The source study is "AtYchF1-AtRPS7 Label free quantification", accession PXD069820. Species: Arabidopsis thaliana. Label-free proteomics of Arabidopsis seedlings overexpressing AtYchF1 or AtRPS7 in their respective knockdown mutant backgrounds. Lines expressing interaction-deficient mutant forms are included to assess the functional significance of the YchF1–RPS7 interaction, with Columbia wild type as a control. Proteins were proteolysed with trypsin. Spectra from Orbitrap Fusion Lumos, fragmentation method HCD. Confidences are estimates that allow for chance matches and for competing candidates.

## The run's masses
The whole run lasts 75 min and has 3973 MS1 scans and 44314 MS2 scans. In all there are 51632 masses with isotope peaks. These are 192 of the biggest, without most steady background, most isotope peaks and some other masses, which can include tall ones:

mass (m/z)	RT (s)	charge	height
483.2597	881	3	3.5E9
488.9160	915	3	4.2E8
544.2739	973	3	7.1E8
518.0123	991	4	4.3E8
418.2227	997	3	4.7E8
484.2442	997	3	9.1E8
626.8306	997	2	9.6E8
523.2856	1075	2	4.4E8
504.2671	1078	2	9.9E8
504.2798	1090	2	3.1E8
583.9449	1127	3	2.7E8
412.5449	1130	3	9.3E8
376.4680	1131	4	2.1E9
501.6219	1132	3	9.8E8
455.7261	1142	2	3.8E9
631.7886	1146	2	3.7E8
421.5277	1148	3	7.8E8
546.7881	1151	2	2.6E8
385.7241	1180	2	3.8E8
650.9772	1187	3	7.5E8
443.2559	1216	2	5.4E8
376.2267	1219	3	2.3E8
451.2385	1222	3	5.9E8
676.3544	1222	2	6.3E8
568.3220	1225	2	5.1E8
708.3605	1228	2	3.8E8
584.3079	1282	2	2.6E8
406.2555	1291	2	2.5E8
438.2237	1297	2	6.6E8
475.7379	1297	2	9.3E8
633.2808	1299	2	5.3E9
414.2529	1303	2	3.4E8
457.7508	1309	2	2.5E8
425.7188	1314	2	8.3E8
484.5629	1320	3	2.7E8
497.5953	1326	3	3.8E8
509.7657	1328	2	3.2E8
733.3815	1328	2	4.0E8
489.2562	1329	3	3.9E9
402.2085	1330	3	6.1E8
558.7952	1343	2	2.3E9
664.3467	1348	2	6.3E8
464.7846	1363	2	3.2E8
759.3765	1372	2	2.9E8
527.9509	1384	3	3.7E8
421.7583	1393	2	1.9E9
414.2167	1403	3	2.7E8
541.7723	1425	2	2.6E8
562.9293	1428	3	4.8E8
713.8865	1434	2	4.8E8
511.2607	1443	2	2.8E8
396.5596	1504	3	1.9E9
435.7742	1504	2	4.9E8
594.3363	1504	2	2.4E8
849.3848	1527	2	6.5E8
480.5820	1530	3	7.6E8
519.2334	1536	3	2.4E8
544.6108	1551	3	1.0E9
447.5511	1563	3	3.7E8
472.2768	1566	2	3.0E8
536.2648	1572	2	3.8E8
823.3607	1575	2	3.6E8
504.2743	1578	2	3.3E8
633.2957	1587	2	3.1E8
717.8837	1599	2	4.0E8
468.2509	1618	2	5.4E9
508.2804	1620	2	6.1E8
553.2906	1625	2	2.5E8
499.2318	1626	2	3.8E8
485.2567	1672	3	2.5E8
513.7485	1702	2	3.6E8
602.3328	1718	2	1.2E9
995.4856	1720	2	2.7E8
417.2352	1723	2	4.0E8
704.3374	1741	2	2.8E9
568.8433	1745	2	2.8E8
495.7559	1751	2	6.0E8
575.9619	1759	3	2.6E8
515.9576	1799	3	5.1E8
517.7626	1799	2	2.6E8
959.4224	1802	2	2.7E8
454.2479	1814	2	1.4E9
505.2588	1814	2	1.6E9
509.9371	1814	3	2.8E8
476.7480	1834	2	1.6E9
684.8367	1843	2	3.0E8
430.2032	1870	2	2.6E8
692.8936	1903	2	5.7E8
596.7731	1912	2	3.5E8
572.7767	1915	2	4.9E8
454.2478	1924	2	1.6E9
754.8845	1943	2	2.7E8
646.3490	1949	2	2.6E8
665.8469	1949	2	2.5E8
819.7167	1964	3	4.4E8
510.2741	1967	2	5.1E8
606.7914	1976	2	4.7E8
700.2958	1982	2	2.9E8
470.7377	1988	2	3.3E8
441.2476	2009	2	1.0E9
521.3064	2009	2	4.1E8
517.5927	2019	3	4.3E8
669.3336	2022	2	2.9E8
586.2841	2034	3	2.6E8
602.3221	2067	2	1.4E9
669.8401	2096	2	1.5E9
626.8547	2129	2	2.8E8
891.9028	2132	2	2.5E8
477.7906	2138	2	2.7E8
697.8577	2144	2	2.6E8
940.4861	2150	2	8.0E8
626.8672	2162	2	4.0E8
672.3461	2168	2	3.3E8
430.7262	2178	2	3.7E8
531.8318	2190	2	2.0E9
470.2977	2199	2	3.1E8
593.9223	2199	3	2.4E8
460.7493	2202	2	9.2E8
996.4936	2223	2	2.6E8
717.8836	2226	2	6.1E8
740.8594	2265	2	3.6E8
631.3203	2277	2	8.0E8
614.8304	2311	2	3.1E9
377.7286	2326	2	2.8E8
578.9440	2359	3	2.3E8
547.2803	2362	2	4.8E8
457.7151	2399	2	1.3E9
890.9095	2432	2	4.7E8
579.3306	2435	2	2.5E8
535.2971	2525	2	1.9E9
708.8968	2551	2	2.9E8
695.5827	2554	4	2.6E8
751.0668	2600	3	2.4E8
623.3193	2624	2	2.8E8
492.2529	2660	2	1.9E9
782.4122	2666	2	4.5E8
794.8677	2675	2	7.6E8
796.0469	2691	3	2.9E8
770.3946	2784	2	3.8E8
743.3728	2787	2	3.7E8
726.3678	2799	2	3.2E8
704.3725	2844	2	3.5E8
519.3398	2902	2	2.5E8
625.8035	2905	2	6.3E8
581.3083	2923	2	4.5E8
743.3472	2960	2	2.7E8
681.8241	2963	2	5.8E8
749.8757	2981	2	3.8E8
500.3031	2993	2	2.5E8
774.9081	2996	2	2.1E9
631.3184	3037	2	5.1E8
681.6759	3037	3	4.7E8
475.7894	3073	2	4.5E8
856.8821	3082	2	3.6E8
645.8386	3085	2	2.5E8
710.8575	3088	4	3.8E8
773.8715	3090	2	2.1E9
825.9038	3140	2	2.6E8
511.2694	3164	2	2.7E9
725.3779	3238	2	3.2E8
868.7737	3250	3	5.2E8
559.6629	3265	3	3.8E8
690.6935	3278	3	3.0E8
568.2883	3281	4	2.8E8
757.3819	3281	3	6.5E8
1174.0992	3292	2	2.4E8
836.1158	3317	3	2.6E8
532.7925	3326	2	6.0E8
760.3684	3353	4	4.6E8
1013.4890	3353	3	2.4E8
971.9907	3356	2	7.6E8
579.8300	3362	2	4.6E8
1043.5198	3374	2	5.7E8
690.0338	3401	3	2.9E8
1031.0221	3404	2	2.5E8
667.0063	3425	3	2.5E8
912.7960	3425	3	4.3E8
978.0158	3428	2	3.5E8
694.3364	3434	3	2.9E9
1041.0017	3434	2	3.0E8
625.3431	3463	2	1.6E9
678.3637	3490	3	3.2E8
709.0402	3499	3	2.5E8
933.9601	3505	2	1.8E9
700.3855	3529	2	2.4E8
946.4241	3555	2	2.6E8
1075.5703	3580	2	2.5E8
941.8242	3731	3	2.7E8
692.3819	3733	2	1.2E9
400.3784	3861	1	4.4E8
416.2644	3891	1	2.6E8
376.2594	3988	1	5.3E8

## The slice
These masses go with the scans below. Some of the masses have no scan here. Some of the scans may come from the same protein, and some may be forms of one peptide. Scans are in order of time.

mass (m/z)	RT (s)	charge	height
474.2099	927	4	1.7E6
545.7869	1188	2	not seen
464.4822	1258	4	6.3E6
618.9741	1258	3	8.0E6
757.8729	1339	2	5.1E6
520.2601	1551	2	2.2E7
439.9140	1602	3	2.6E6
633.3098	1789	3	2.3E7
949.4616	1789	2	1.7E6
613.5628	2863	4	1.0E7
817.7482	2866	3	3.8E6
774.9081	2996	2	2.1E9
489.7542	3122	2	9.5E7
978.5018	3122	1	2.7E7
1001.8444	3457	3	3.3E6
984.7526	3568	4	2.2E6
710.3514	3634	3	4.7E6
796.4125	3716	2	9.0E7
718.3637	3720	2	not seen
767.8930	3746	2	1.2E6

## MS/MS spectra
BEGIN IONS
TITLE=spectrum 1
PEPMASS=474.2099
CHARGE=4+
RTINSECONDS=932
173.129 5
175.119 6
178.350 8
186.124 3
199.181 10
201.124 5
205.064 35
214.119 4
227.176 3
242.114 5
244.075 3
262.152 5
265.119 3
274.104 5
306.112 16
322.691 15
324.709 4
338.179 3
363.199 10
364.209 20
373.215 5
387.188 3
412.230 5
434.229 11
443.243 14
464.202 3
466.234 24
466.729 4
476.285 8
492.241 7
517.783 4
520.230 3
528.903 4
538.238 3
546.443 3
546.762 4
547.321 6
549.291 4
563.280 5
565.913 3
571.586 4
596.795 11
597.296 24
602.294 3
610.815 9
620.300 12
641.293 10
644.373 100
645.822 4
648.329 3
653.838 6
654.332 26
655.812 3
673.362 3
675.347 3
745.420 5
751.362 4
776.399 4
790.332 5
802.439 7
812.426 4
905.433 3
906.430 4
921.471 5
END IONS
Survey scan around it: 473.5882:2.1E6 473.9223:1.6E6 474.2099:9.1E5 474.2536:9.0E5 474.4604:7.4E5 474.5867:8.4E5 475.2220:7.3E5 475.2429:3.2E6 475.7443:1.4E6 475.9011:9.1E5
Leading candidate: YEQYHVFHGGNEEER 60% / other 40%
From: Cycloartenol-C-24-methyltransferase (SMT1, Q9LM02), if the peptide is right
Peak assignments: 175.119 y1; 265.119 a2; 464.202 y8^2+; 790.332 y7

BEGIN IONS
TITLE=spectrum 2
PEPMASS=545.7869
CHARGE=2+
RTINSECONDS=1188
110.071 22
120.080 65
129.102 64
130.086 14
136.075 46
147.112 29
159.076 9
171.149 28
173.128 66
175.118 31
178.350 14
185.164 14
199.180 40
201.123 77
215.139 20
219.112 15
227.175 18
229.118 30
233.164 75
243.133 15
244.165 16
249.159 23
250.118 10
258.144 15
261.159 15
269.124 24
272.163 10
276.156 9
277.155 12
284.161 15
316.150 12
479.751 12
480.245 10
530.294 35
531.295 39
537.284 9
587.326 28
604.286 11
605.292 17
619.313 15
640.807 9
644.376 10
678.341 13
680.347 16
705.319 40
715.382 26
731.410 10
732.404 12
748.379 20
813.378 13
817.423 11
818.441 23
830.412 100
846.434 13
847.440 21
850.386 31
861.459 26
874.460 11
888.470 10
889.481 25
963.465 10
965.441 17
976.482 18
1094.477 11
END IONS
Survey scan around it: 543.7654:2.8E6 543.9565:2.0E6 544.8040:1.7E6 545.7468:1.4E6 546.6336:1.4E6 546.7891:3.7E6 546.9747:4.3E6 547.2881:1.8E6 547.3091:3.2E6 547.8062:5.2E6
Leading candidate: FIDQGQNLR 99%
From: Signal peptidase complex subunit 3A (At3g05230, Q9MA96)
Peak assignments: 120.080 imm(F); 175.118 y1; 233.164 a2; 261.159 b2; 587.326 y5; 715.382 y6; 813.378 y7-17; 830.412 y7

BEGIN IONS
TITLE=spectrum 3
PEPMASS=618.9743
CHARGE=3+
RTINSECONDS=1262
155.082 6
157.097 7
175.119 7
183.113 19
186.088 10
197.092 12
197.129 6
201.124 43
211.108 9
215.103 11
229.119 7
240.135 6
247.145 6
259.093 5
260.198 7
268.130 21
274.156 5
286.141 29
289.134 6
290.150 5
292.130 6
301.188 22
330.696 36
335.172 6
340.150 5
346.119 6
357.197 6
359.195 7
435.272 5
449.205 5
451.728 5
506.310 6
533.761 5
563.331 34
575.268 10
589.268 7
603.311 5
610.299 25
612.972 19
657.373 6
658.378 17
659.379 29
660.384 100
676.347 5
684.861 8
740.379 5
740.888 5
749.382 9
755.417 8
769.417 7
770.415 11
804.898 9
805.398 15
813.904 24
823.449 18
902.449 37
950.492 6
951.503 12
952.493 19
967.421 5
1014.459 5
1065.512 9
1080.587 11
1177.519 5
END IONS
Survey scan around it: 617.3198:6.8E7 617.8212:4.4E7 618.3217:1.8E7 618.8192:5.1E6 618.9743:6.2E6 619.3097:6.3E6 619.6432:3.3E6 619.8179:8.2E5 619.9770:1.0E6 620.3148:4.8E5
Leading candidate: EVEEC[Carbamidomethyl]KKEYPGAFIR 99%
From: Ribulose bisphosphate carboxylase small subunit 2B, chloroplastic (RBCS-2B, P10797) (or a close relative)
Peak assignments: 155.082 internal-PG; 175.119 y1; 201.124 a2; 211.108 b2-18; 229.119 b2; 259.093 internal-EE; 289.134 internal-C[Carbamidomethyl]K; 330.696 y6^2+; 340.150 b3-18; 435.272 y3; 506.310 y4; 563.331 y5; 589.268 b9-18^2+; 612.972 p-18^3+; 660.384 y6; 676.347 y11-17^2+; 684.861 y11^2+; 740.379 y12-18^2+; 749.382 y12^2+; 804.898 y13-18^2+; 805.398 y13-17^2+; 813.904 y13^2+; 823.449 y7; 952.493 y8; 1014.459 b8-18; 1080.587 y9; 1177.519 b9-18

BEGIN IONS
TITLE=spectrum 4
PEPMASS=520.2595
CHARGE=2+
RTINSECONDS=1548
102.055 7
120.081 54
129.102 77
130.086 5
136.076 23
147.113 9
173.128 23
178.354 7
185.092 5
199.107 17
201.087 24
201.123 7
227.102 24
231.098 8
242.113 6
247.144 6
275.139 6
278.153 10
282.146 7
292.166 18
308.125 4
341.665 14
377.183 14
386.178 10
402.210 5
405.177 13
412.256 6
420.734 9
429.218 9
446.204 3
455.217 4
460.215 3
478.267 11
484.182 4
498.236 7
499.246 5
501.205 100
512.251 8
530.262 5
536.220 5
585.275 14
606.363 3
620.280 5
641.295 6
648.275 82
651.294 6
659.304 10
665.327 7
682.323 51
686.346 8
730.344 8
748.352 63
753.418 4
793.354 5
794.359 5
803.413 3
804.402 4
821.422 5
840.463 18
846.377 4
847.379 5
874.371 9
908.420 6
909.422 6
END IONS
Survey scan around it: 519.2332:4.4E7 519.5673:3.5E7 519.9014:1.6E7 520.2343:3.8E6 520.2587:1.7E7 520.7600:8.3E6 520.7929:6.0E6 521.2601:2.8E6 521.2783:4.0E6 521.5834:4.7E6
Leading candidate: YKPPSFTEA 60% / other 40%
From: Ribulose bisphosphate carboxylase small subunit 2B, chloroplastic (RBCS-2B, P10797) (or a close relative), if the peptide is right
Peak assignments: 102.055 imm(E); 120.081 imm(F); 136.076 imm(Y); 201.087 y2-18; 275.139 b2-17; 278.153 b5-18^2+; 282.146 internal-PPS; 292.166 b2; 402.210 b7-18^2+; 530.262 internal-PPSFT; 651.294 y6; 659.304 internal-PPSFTE; 730.344 y7-18; 748.352 y7; 803.413 b7-18; 804.402 b7-17; 821.422 b7

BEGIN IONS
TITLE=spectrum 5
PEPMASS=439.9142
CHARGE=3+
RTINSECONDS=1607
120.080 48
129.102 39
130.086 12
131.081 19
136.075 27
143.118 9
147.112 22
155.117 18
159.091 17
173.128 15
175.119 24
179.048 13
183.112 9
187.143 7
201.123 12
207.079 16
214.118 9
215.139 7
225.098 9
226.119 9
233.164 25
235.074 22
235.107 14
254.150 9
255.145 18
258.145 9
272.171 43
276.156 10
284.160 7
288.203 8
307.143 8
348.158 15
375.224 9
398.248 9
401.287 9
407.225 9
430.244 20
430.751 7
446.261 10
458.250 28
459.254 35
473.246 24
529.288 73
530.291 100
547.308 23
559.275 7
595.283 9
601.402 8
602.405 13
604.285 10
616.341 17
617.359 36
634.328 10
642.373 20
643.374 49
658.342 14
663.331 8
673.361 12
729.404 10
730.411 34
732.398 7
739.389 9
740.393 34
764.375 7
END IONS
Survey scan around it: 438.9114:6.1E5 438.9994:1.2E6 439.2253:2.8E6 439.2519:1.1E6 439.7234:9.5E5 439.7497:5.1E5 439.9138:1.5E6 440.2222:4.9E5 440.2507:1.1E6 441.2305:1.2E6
Leading candidate: IDKSDVLTAVEK 99%
From: Cycloartenol-C-24-methyltransferase (SMT1, Q9LM02)
Peak assignments: 129.102 y1-18; 130.086 y1-17; 147.112 y1; 201.123 a2; 258.145 y2-18; 276.156 y2; 375.224 y3; 446.261 y4; 547.308 y5; 559.275 b5; 658.342 b6
Probable co-eluting peptide: M[Oxidation]SIAWPR (2+), giving 175.119 y1; 235.074 b2; 272.171 y2; 348.158 b3; 458.250 y3; 529.288 y4; 642.373 y5; 729.404 y6

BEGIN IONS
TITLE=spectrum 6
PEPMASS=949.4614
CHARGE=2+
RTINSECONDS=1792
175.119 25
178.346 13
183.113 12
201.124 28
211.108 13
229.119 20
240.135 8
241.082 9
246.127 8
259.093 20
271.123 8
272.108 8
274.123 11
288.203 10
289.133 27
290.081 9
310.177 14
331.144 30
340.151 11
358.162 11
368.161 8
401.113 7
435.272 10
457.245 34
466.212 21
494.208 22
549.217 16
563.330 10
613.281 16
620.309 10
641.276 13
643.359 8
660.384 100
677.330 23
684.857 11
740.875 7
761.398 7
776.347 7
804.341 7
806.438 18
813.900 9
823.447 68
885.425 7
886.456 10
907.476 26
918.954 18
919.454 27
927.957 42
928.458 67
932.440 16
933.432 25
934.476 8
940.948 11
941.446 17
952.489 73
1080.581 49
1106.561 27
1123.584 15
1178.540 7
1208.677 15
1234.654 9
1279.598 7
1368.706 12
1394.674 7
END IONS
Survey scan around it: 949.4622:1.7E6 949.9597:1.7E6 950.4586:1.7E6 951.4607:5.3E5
Leading candidate: no peptide assigned

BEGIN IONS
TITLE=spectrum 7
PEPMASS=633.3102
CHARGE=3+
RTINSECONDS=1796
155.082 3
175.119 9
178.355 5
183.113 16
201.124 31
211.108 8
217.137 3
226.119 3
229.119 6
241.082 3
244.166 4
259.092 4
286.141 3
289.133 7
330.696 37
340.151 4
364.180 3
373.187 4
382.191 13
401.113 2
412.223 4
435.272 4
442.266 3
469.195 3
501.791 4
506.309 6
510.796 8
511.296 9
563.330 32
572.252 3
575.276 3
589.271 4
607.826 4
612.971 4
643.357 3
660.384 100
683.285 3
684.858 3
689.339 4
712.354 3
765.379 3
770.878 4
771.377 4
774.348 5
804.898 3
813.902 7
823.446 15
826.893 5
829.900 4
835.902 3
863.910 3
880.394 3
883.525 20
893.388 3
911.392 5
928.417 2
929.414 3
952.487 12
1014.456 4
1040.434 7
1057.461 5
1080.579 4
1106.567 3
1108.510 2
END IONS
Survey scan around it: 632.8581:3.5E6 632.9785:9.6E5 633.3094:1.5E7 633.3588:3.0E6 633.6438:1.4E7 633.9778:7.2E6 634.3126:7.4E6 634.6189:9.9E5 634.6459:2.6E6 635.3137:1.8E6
Leading candidate: EVEEC[Carbamidomethyl]KK[Carbamyl]EYPGAFIR 45% / EVEEC[Carbamidomethyl]K[Carbamyl]KEYPGAFIR 45%
From: Ribulose bisphosphate carboxylase small subunit 2B, chloroplastic (RBCS-2B, P10797) (or a close relative)
Peak assignments (first sequence): 155.082 internal-PG; 175.119 y1; 201.124 a2; 211.108 b2-18; 226.119 internal-PGA; 229.119 b2; 241.082 internal-EE-18; 259.092 internal-EE; 289.133 internal-C[Carbamidomethyl]K; 330.696 y6^2+; 340.151 b3-18; 373.187 internal-PGAF; 412.223 y7^2+; 435.272 y3; 469.195 b4-18; 506.309 y4; 563.330 y5; 643.357 y6-17; 660.384 y6; 770.878 y12^2+; 771.377 y12^2+ M+1; 823.446 y7; 826.893 y13-17^2+; 928.417 b7-18; 929.414 b7-18 M+1; 952.487 y8; 1057.461 b8-18; 1106.567 y9-17

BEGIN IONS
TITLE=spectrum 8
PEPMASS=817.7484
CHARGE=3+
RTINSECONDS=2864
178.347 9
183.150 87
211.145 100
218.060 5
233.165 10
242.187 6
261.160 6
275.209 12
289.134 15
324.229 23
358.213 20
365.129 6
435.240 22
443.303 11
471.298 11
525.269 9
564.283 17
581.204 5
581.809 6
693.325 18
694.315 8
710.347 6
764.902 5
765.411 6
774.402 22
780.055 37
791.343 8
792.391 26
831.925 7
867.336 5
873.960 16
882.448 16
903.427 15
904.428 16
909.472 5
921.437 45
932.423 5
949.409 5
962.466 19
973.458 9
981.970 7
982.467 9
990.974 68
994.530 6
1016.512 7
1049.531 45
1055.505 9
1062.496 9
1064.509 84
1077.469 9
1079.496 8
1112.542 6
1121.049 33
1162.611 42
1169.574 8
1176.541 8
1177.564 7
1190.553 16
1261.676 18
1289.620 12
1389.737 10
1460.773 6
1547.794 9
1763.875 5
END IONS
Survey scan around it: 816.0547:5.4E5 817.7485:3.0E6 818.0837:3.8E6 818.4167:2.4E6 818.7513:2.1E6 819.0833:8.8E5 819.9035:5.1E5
Leading candidate: LPLFGC[Carbamidomethyl]TDSAQVLKEVEEC[Carbamidomethyl]KK 99%
From: Ribulose bisphosphate carboxylase small subunit 2B, chloroplastic (RBCS-2B, P10797) (or a close relative)
Peak assignments: 183.150 a2; 211.145 b2; 218.060 internal-GC[Carbamidomethyl]; 233.165 internal-LF-28; 242.187 internal-LK; 261.160 internal-LF; 275.209 y2; 289.134 internal-C[Carbamidomethyl]K; 324.229 b3; 358.213 internal-PLF; 365.129 internal-FGC[Carbamidomethyl]; 435.240 y3; 443.303 a4; 471.298 b4; 525.269 y8^2+; 564.283 y4; 581.809 y9^2+; 693.325 y5; 765.411 y13-18^2+; 774.402 y13^2+; 780.055 y20^3+; 792.391 y6; 831.925 y14^2+; 882.448 y15^2+; 903.427 y7-18; 904.428 b8; 921.437 y7; 962.466 y16^2+; 973.458 b9-18; 981.970 y17-18^2+; 982.467 y17-17^2+; 990.974 y17^2+; 1049.531 y8; 1055.505 y18-18^2+; 1062.496 b10; 1064.509 y18^2+; 1112.542 y19-17^2+; 1121.049 y19^2+; 1162.611 y9; 1169.574 y20^2+; 1190.553 b11; 1261.676 y10; 1289.620 b12; 1389.737 y11; 1460.773 y12; 1763.875 y15

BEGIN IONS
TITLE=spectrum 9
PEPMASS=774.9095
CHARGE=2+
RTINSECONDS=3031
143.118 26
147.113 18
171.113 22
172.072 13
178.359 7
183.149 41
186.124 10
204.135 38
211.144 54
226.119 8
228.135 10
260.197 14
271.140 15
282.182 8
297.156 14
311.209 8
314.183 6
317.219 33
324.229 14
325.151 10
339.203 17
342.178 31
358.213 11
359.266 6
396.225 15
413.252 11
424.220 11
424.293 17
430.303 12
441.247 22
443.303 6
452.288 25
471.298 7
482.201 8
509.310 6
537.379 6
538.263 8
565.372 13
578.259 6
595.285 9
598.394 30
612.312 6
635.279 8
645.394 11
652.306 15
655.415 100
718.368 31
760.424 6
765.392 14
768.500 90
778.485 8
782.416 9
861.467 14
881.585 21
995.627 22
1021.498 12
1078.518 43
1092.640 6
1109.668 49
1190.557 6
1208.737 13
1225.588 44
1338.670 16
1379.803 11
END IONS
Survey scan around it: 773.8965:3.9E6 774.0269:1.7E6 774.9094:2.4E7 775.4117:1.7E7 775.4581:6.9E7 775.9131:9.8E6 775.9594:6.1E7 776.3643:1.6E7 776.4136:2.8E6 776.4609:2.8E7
Against scan 8, this peptide measures about 902.42 Da lighter. Recurring here: that scan's b2, b3, b4 and b11. Shifted by that mass, divided by the ion's charge: scan 8's y8 to 147.113 (y1 here), y9 to 260.197 (y2 here), y10 to 359.266 (y3 here), y15 to 861.467 (y8 here), y20^2+ to 718.368 (y13^2+ here).
Leading candidate: LPLFGC[Carbamidomethyl]TDSAQVLK 98%
From: Ribulose bisphosphate carboxylase small subunit 2B, chloroplastic (RBCS-2B, P10797) (or a close relative)
Peak assignments: 147.113 y1; 183.149 a2; 211.144 b2; 260.197 y2; 324.229 b3; 358.213 internal-PLF; 359.266 y3; 443.303 a4; 471.298 b4; 645.394 y6; 718.368 y13^2+; 760.424 y7; 861.467 y8; 1021.498 y9; 1078.518 y10; 1190.557 b11; 1225.588 y11; 1338.670 y12
Probable co-eluting peptide: AVGNVNNIIGPALIGK (2+), giving 171.113 b2; 204.135 y2; 228.135 b3; 317.219 y3; 342.178 b4; 430.303 y4; 441.247 b5; 598.394 y6; 655.415 y7; 768.500 y8; 782.416 b8; 881.585 y9; 995.627 y10; 1109.668 y11; 1208.737 y12; 1379.803 y14

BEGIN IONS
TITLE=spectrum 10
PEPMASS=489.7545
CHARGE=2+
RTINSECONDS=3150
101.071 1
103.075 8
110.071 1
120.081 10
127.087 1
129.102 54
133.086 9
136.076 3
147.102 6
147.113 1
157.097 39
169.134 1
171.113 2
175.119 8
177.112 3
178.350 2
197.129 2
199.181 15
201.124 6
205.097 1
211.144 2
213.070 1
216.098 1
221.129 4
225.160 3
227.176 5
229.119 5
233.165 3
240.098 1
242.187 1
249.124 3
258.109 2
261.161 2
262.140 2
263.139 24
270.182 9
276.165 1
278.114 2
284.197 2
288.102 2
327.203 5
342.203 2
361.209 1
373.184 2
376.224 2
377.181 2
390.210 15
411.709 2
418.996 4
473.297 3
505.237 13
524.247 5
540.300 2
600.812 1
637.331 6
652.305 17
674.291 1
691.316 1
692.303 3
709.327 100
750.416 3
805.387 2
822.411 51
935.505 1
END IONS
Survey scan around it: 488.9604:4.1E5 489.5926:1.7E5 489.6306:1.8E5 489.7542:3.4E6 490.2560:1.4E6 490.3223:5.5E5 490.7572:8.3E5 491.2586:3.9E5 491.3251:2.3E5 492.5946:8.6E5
Leading candidate: [Carbamyl]-IIGFDNTR 85% / other 15%
From: Ribulose bisphosphate carboxylase small subunit 2B, chloroplastic (RBCS-2B, P10797) (or a close relative)
Peak assignments: 120.081 imm(F); 129.102 a1; 157.097 b1; 171.113 internal-IG; 175.119 y1; 205.097 internal-GF; 216.098 internal-NT; 242.187 a2; 270.182 b2; 276.165 y2; 327.203 b3; 373.184 y3-17; 390.210 y3; 411.709 y7^2+; 505.237 y4; 652.305 y5; 691.316 y6-18; 692.303 y6-17; 709.327 y6; 805.387 y7-17; 822.411 y7

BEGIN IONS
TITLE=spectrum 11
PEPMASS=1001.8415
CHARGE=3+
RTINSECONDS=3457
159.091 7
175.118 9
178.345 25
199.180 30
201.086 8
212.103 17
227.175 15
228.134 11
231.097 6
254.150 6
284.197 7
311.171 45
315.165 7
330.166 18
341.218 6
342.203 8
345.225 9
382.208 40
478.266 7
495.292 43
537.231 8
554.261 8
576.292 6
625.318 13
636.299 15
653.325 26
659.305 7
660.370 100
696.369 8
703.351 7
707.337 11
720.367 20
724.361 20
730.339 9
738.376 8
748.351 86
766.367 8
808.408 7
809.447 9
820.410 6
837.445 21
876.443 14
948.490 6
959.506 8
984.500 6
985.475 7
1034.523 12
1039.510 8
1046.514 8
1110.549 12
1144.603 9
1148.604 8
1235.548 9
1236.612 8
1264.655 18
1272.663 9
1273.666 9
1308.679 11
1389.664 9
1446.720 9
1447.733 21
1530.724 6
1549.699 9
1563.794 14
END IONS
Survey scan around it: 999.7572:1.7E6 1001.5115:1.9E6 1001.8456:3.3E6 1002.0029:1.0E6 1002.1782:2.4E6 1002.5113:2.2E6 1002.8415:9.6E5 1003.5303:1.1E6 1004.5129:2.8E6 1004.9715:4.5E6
Leading candidate: IIGFDNTRQVQC[Carbamidomethyl]ISFIAYKPPSFTEA via the M+1 peak 90%
From: Ribulose bisphosphate carboxylase small subunit 2B, chloroplastic (RBCS-2B, P10797) (or a close relative)
Peak assignments: 199.180 a2; 201.086 y2-18; 227.175 b2; 284.197 b3; 659.305 internal-PPSFTE; 720.367 y13-18^2+; 730.339 y7-18; 748.351 y7; 876.443 y8; 1034.523 y18-18^2+; 1039.510 y9; 1110.549 y10; 1144.603 b10; 1272.663 b11; 1273.666 b11 M+1

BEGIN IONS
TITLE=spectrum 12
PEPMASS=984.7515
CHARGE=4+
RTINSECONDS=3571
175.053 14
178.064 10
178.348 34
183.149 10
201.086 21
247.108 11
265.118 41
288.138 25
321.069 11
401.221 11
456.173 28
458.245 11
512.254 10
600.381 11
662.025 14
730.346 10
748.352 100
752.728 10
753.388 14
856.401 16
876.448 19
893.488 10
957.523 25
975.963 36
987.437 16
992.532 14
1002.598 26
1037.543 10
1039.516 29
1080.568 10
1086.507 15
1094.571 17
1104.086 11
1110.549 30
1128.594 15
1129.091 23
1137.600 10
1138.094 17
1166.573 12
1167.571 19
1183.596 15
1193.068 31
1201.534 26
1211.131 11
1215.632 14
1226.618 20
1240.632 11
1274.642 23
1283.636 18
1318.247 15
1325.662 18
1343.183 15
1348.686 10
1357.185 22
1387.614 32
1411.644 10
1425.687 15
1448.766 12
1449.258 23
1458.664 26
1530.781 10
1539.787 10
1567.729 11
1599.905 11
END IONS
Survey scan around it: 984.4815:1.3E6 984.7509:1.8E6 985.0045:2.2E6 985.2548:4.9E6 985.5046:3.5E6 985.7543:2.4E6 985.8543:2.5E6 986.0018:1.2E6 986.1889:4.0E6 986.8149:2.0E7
Leading candidate: EYPGAFIRIIGFDNTRQVQC[Carbamidomethyl]ISFIAYKPPSFTEA 60% / other 40%
From: Ribulose bisphosphate carboxylase small subunit 2B, chloroplastic (RBCS-2B, P10797) (or a close relative), if the peptide is right
Peak assignments: 201.086 y2-18; 265.118 a2; 730.346 y7-18; 748.352 y7; 876.448 y8; 1039.516 y9; 1094.571 b19-18^2+; 1110.549 y10; 1183.596 b20^2+; 1274.642 b22-18^2+; 1348.686 b23-17^2+; 1357.185 b23^2+; 1449.258 b25^2+; 1530.781 b26^2+
Probable co-eluting peptide: LEGPIAWDVMYNFEQR (2+), giving 856.401 y6; 987.437 y7; 1086.507 y8; 1201.534 y9; 1387.614 y10

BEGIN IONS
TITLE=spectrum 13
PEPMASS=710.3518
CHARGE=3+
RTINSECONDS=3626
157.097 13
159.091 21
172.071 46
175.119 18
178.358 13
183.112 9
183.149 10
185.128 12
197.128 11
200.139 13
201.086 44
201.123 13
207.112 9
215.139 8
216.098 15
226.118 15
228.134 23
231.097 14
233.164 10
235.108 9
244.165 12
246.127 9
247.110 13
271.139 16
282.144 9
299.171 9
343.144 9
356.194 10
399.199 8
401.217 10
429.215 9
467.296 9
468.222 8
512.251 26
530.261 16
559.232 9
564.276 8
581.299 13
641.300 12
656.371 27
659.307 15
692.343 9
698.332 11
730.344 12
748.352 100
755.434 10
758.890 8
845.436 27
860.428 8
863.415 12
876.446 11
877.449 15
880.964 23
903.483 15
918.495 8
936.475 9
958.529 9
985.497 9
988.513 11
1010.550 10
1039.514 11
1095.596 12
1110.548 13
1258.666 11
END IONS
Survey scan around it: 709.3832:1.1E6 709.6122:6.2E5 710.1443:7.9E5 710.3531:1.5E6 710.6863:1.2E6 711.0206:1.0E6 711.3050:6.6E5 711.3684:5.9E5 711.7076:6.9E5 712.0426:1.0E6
Leading candidate: [Carbamyl]-QVQC[Carbamidomethyl]ISFIAYKPPSFTEA 40% / other 60%
From: Ribulose bisphosphate carboxylase small subunit 2B, chloroplastic (RBCS-2B, P10797) (or a close relative), if the peptide is right
Peak assignments: 172.071 b1; 201.086 y2-18; 271.139 b2; 282.144 internal-PPS; 399.199 b3; 429.215 internal-PPSF; 530.261 internal-PPSFT; 559.232 b4; 659.307 internal-PPSFTE; 730.344 y7-18; 748.352 y7; 876.446 y8; 1039.514 y9; 1110.548 y10

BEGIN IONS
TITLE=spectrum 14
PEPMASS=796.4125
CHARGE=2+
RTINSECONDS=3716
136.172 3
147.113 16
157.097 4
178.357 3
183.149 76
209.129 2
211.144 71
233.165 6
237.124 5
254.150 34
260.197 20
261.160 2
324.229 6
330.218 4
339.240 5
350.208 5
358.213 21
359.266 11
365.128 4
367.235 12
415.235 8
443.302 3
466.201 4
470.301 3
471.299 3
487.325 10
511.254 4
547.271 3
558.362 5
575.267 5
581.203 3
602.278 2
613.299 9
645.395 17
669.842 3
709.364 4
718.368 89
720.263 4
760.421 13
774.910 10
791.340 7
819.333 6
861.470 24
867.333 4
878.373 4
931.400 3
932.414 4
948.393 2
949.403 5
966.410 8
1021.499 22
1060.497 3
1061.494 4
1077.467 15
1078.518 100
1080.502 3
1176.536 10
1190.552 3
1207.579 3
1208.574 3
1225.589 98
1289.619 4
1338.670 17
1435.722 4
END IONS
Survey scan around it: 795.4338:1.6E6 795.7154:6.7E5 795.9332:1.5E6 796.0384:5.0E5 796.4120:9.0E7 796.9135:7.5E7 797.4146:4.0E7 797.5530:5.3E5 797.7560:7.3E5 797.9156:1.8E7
Compared with scan 9, this peptide measures about 43.01 Da heavier. Shared peaks include scan 9's y6, y7, y8, y9, y10, y11, y12 and y13^2+. Moved by the same mass: scan 9's b2 to 254.150, b3 to 367.235.
Leading candidate: [Carbamyl]-LPLFGC[Carbamidomethyl]TDSAQVLK 70% / other 30%
From: Ribulose bisphosphate carboxylase small subunit 2B, chloroplastic (RBCS-2B, P10797) (or a close relative), if the peptide is right
Peak assignments: 147.113 y1; 157.097 b1; 183.149 internal-PL-28; 211.144 internal-PL; 233.165 internal-LF-28; 254.150 b2; 260.197 y2; 261.160 internal-LF; 339.240 a3; 358.213 internal-PLF; 359.266 y3; 365.128 internal-FGC[Carbamidomethyl]; 367.235 b3; 415.235 internal-PLFG; 470.301 y4-17; 487.325 y4; 511.254 y9^2+; 558.362 y5; 575.267 internal-PLFGC[Carbamidomethyl]; 613.299 y11^2+; 645.395 y6; 669.842 y12^2+; 709.364 y13-18^2+; 718.368 y13^2+; 760.421 y7; 861.470 y8; 1021.499 y9; 1061.494 y10-17; 1078.518 y10; 1207.579 y11-18; 1208.574 y11-17; 1225.589 y11; 1338.670 y12; 1435.722 y13

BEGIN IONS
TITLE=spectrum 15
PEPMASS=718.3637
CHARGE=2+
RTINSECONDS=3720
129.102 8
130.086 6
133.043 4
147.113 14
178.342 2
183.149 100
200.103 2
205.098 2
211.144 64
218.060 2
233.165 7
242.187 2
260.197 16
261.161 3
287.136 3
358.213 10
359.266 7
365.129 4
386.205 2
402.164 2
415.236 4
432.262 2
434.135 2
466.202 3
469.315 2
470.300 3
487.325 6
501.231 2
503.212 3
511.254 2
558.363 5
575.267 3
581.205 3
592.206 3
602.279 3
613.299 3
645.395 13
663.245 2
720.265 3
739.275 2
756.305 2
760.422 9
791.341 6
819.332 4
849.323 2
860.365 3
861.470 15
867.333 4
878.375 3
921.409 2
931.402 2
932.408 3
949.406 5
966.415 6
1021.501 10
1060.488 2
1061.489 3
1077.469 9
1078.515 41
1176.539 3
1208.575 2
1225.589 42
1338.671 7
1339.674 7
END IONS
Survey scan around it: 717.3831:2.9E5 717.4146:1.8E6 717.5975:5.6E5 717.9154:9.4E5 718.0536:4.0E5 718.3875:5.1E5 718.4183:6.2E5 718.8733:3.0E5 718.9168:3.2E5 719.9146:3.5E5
Against scan 9, this peptide measures about 113.09 Da lighter. The peaks in common include that scan's y3, y6, y7, y8, y9, y10, y11 and y12. Shifted by that mass: scan 9's b3 to 211.144 (b2 here), b4 to 358.213 (b3 here), b11 to 1077.469 (b10 here).
Leading candidate: PLFGC[Carbamidomethyl]TDSAQVLK 99%
From: Ribulose bisphosphate carboxylase small subunit 2B, chloroplastic (RBCS-2B, P10797) (or a close relative)
Peak assignments: 129.102 y1-18; 130.086 y1-17; 133.043 imm(C(cam)); 147.113 y1; 183.149 a2; 200.103 internal-AQ; 205.098 internal-FG; 211.144 b2; 218.060 internal-GC[Carbamidomethyl]; 233.165 internal-LF-28; 242.187 y2-18; 260.197 y2; 261.161 internal-LF; 287.136 internal-SAQ; 358.213 b3; 359.266 y3; 365.129 internal-FGC[Carbamidomethyl]; 386.205 internal-SAQV; 402.164 internal-DSAQ; 415.236 b4; 434.135 internal-GC[Carbamidomethyl]TD; 469.315 y4-18; 470.300 y4-17; 487.325 y4; 511.254 y9^2+; 558.363 y5; 575.267 b5; 613.299 y11^2+; 645.395 y6; 760.422 y7; 791.341 b7; 860.365 b8-18; 861.470 y8; 878.375 b8; 921.409 a9; 931.402 b9-18; 932.408 b9-18 M+1; 949.406 b9; 1021.501 y9; 1061.489 y10-17; 1077.469 b10; 1078.515 y10; 1176.539 b11; 1208.575 y11-17; 1225.589 y11; 1338.671 y12; 1339.674 y12 M+1

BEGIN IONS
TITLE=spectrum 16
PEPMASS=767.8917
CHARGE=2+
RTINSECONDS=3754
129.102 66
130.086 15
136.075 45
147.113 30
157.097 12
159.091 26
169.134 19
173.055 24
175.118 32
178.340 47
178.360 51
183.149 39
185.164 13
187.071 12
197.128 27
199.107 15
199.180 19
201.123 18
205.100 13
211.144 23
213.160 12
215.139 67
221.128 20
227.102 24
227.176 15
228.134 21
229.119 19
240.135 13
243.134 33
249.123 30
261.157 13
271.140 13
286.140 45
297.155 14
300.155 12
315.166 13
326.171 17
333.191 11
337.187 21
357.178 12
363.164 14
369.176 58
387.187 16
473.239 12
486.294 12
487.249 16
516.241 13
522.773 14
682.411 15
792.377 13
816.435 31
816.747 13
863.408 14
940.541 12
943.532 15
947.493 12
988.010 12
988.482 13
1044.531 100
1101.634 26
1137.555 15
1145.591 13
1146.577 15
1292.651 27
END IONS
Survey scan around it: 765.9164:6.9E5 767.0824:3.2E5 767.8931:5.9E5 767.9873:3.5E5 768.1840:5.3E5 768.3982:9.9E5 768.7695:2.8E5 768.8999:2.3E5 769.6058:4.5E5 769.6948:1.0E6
Leading candidate: EIFTPMYFFLAR 99%
From: Cycloartenol-C-24-methyltransferase (SMT1, Q9LM02)
Peak assignments: 136.075 imm(Y); 175.118 y1; 215.139 a2; 243.134 b2; 473.239 b4-18; 522.773 y8^2+; 816.435 y6; 947.493 y7; 1044.531 y8; 1145.591 y9; 1292.651 y10

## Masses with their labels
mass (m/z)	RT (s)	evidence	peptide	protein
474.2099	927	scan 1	YEQYHVFHGGNEEER (uncertain)	SMT1, if the peptide is right
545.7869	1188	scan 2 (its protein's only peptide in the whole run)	FIDQGQNLR	At3g05230 (rests on one peptide)
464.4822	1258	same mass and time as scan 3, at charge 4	EVEEC[Carbamidomethyl]KKEYPGAFIR	RBCS-2B (or a close relative)
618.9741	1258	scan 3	EVEEC[Carbamidomethyl]KKEYPGAFIR	RBCS-2B (or a close relative)
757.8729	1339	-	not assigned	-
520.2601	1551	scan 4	YKPPSFTEA (uncertain)	RBCS-2B (or a close relative), if the peptide is right
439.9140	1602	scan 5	IDKSDVLTAVEK	SMT1
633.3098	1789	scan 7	EVEEC[Carbamidomethyl]KK[Carbamyl]EYPGAFIR (site uncertain)	RBCS-2B (or a close relative)
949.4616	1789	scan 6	not assigned	-
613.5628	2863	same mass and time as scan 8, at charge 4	LPLFGC[Carbamidomethyl]TDSAQVLKEVEEC[Carbamidomethyl]KK	RBCS-2B (or a close relative)
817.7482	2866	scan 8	LPLFGC[Carbamidomethyl]TDSAQVLKEVEEC[Carbamidomethyl]KK	RBCS-2B (or a close relative)
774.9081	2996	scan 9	LPLFGC[Carbamidomethyl]TDSAQVLK	RBCS-2B (or a close relative)
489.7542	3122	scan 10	[Carbamyl]-IIGFDNTR	RBCS-2B (or a close relative)
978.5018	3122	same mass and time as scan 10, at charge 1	[Carbamyl]-IIGFDNTR	RBCS-2B (or a close relative)
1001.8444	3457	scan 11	IIGFDNTRQVQC[Carbamidomethyl]ISFIAYKPPSFTEA via the M+1 peak	RBCS-2B (or a close relative)
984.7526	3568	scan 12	EYPGAFIRIIGFDNTRQVQC[Carbamidomethyl]ISFIAYKPPSFTEA (uncertain)	RBCS-2B (or a close relative), if the peptide is right
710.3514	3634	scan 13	[Carbamyl]-QVQC[Carbamidomethyl]ISFIAYKPPSFTEA (only a guess)	RBCS-2B (or a close relative), if the peptide is right
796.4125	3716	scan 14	[Carbamyl]-LPLFGC[Carbamidomethyl]TDSAQVLK (uncertain)	RBCS-2B (or a close relative), if the peptide is right
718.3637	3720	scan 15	PLFGC[Carbamidomethyl]TDSAQVLK	RBCS-2B (or a close relative)
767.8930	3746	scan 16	EIFTPMYFFLAR	SMT1

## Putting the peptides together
- Scans 3, 7, 8, 9, 10, 11 and 15: 6 peptides of Ribulose bisphosphate carboxylase small subunit 2B, chloroplastic (RBCS-2B, P10797). These scans cover residues 127-181 of its 181 residues. Each could also come from a close relative. Scans 4, 12, 13 and 14 may belong here too.
- Scans 5 and 16: 2 peptides of Cycloartenol-C-24-methyltransferase (SMT1, Q9LM02). These scans cover residues 11-22 and 322-333 of its 336 residues. Scan 1 may belong here too.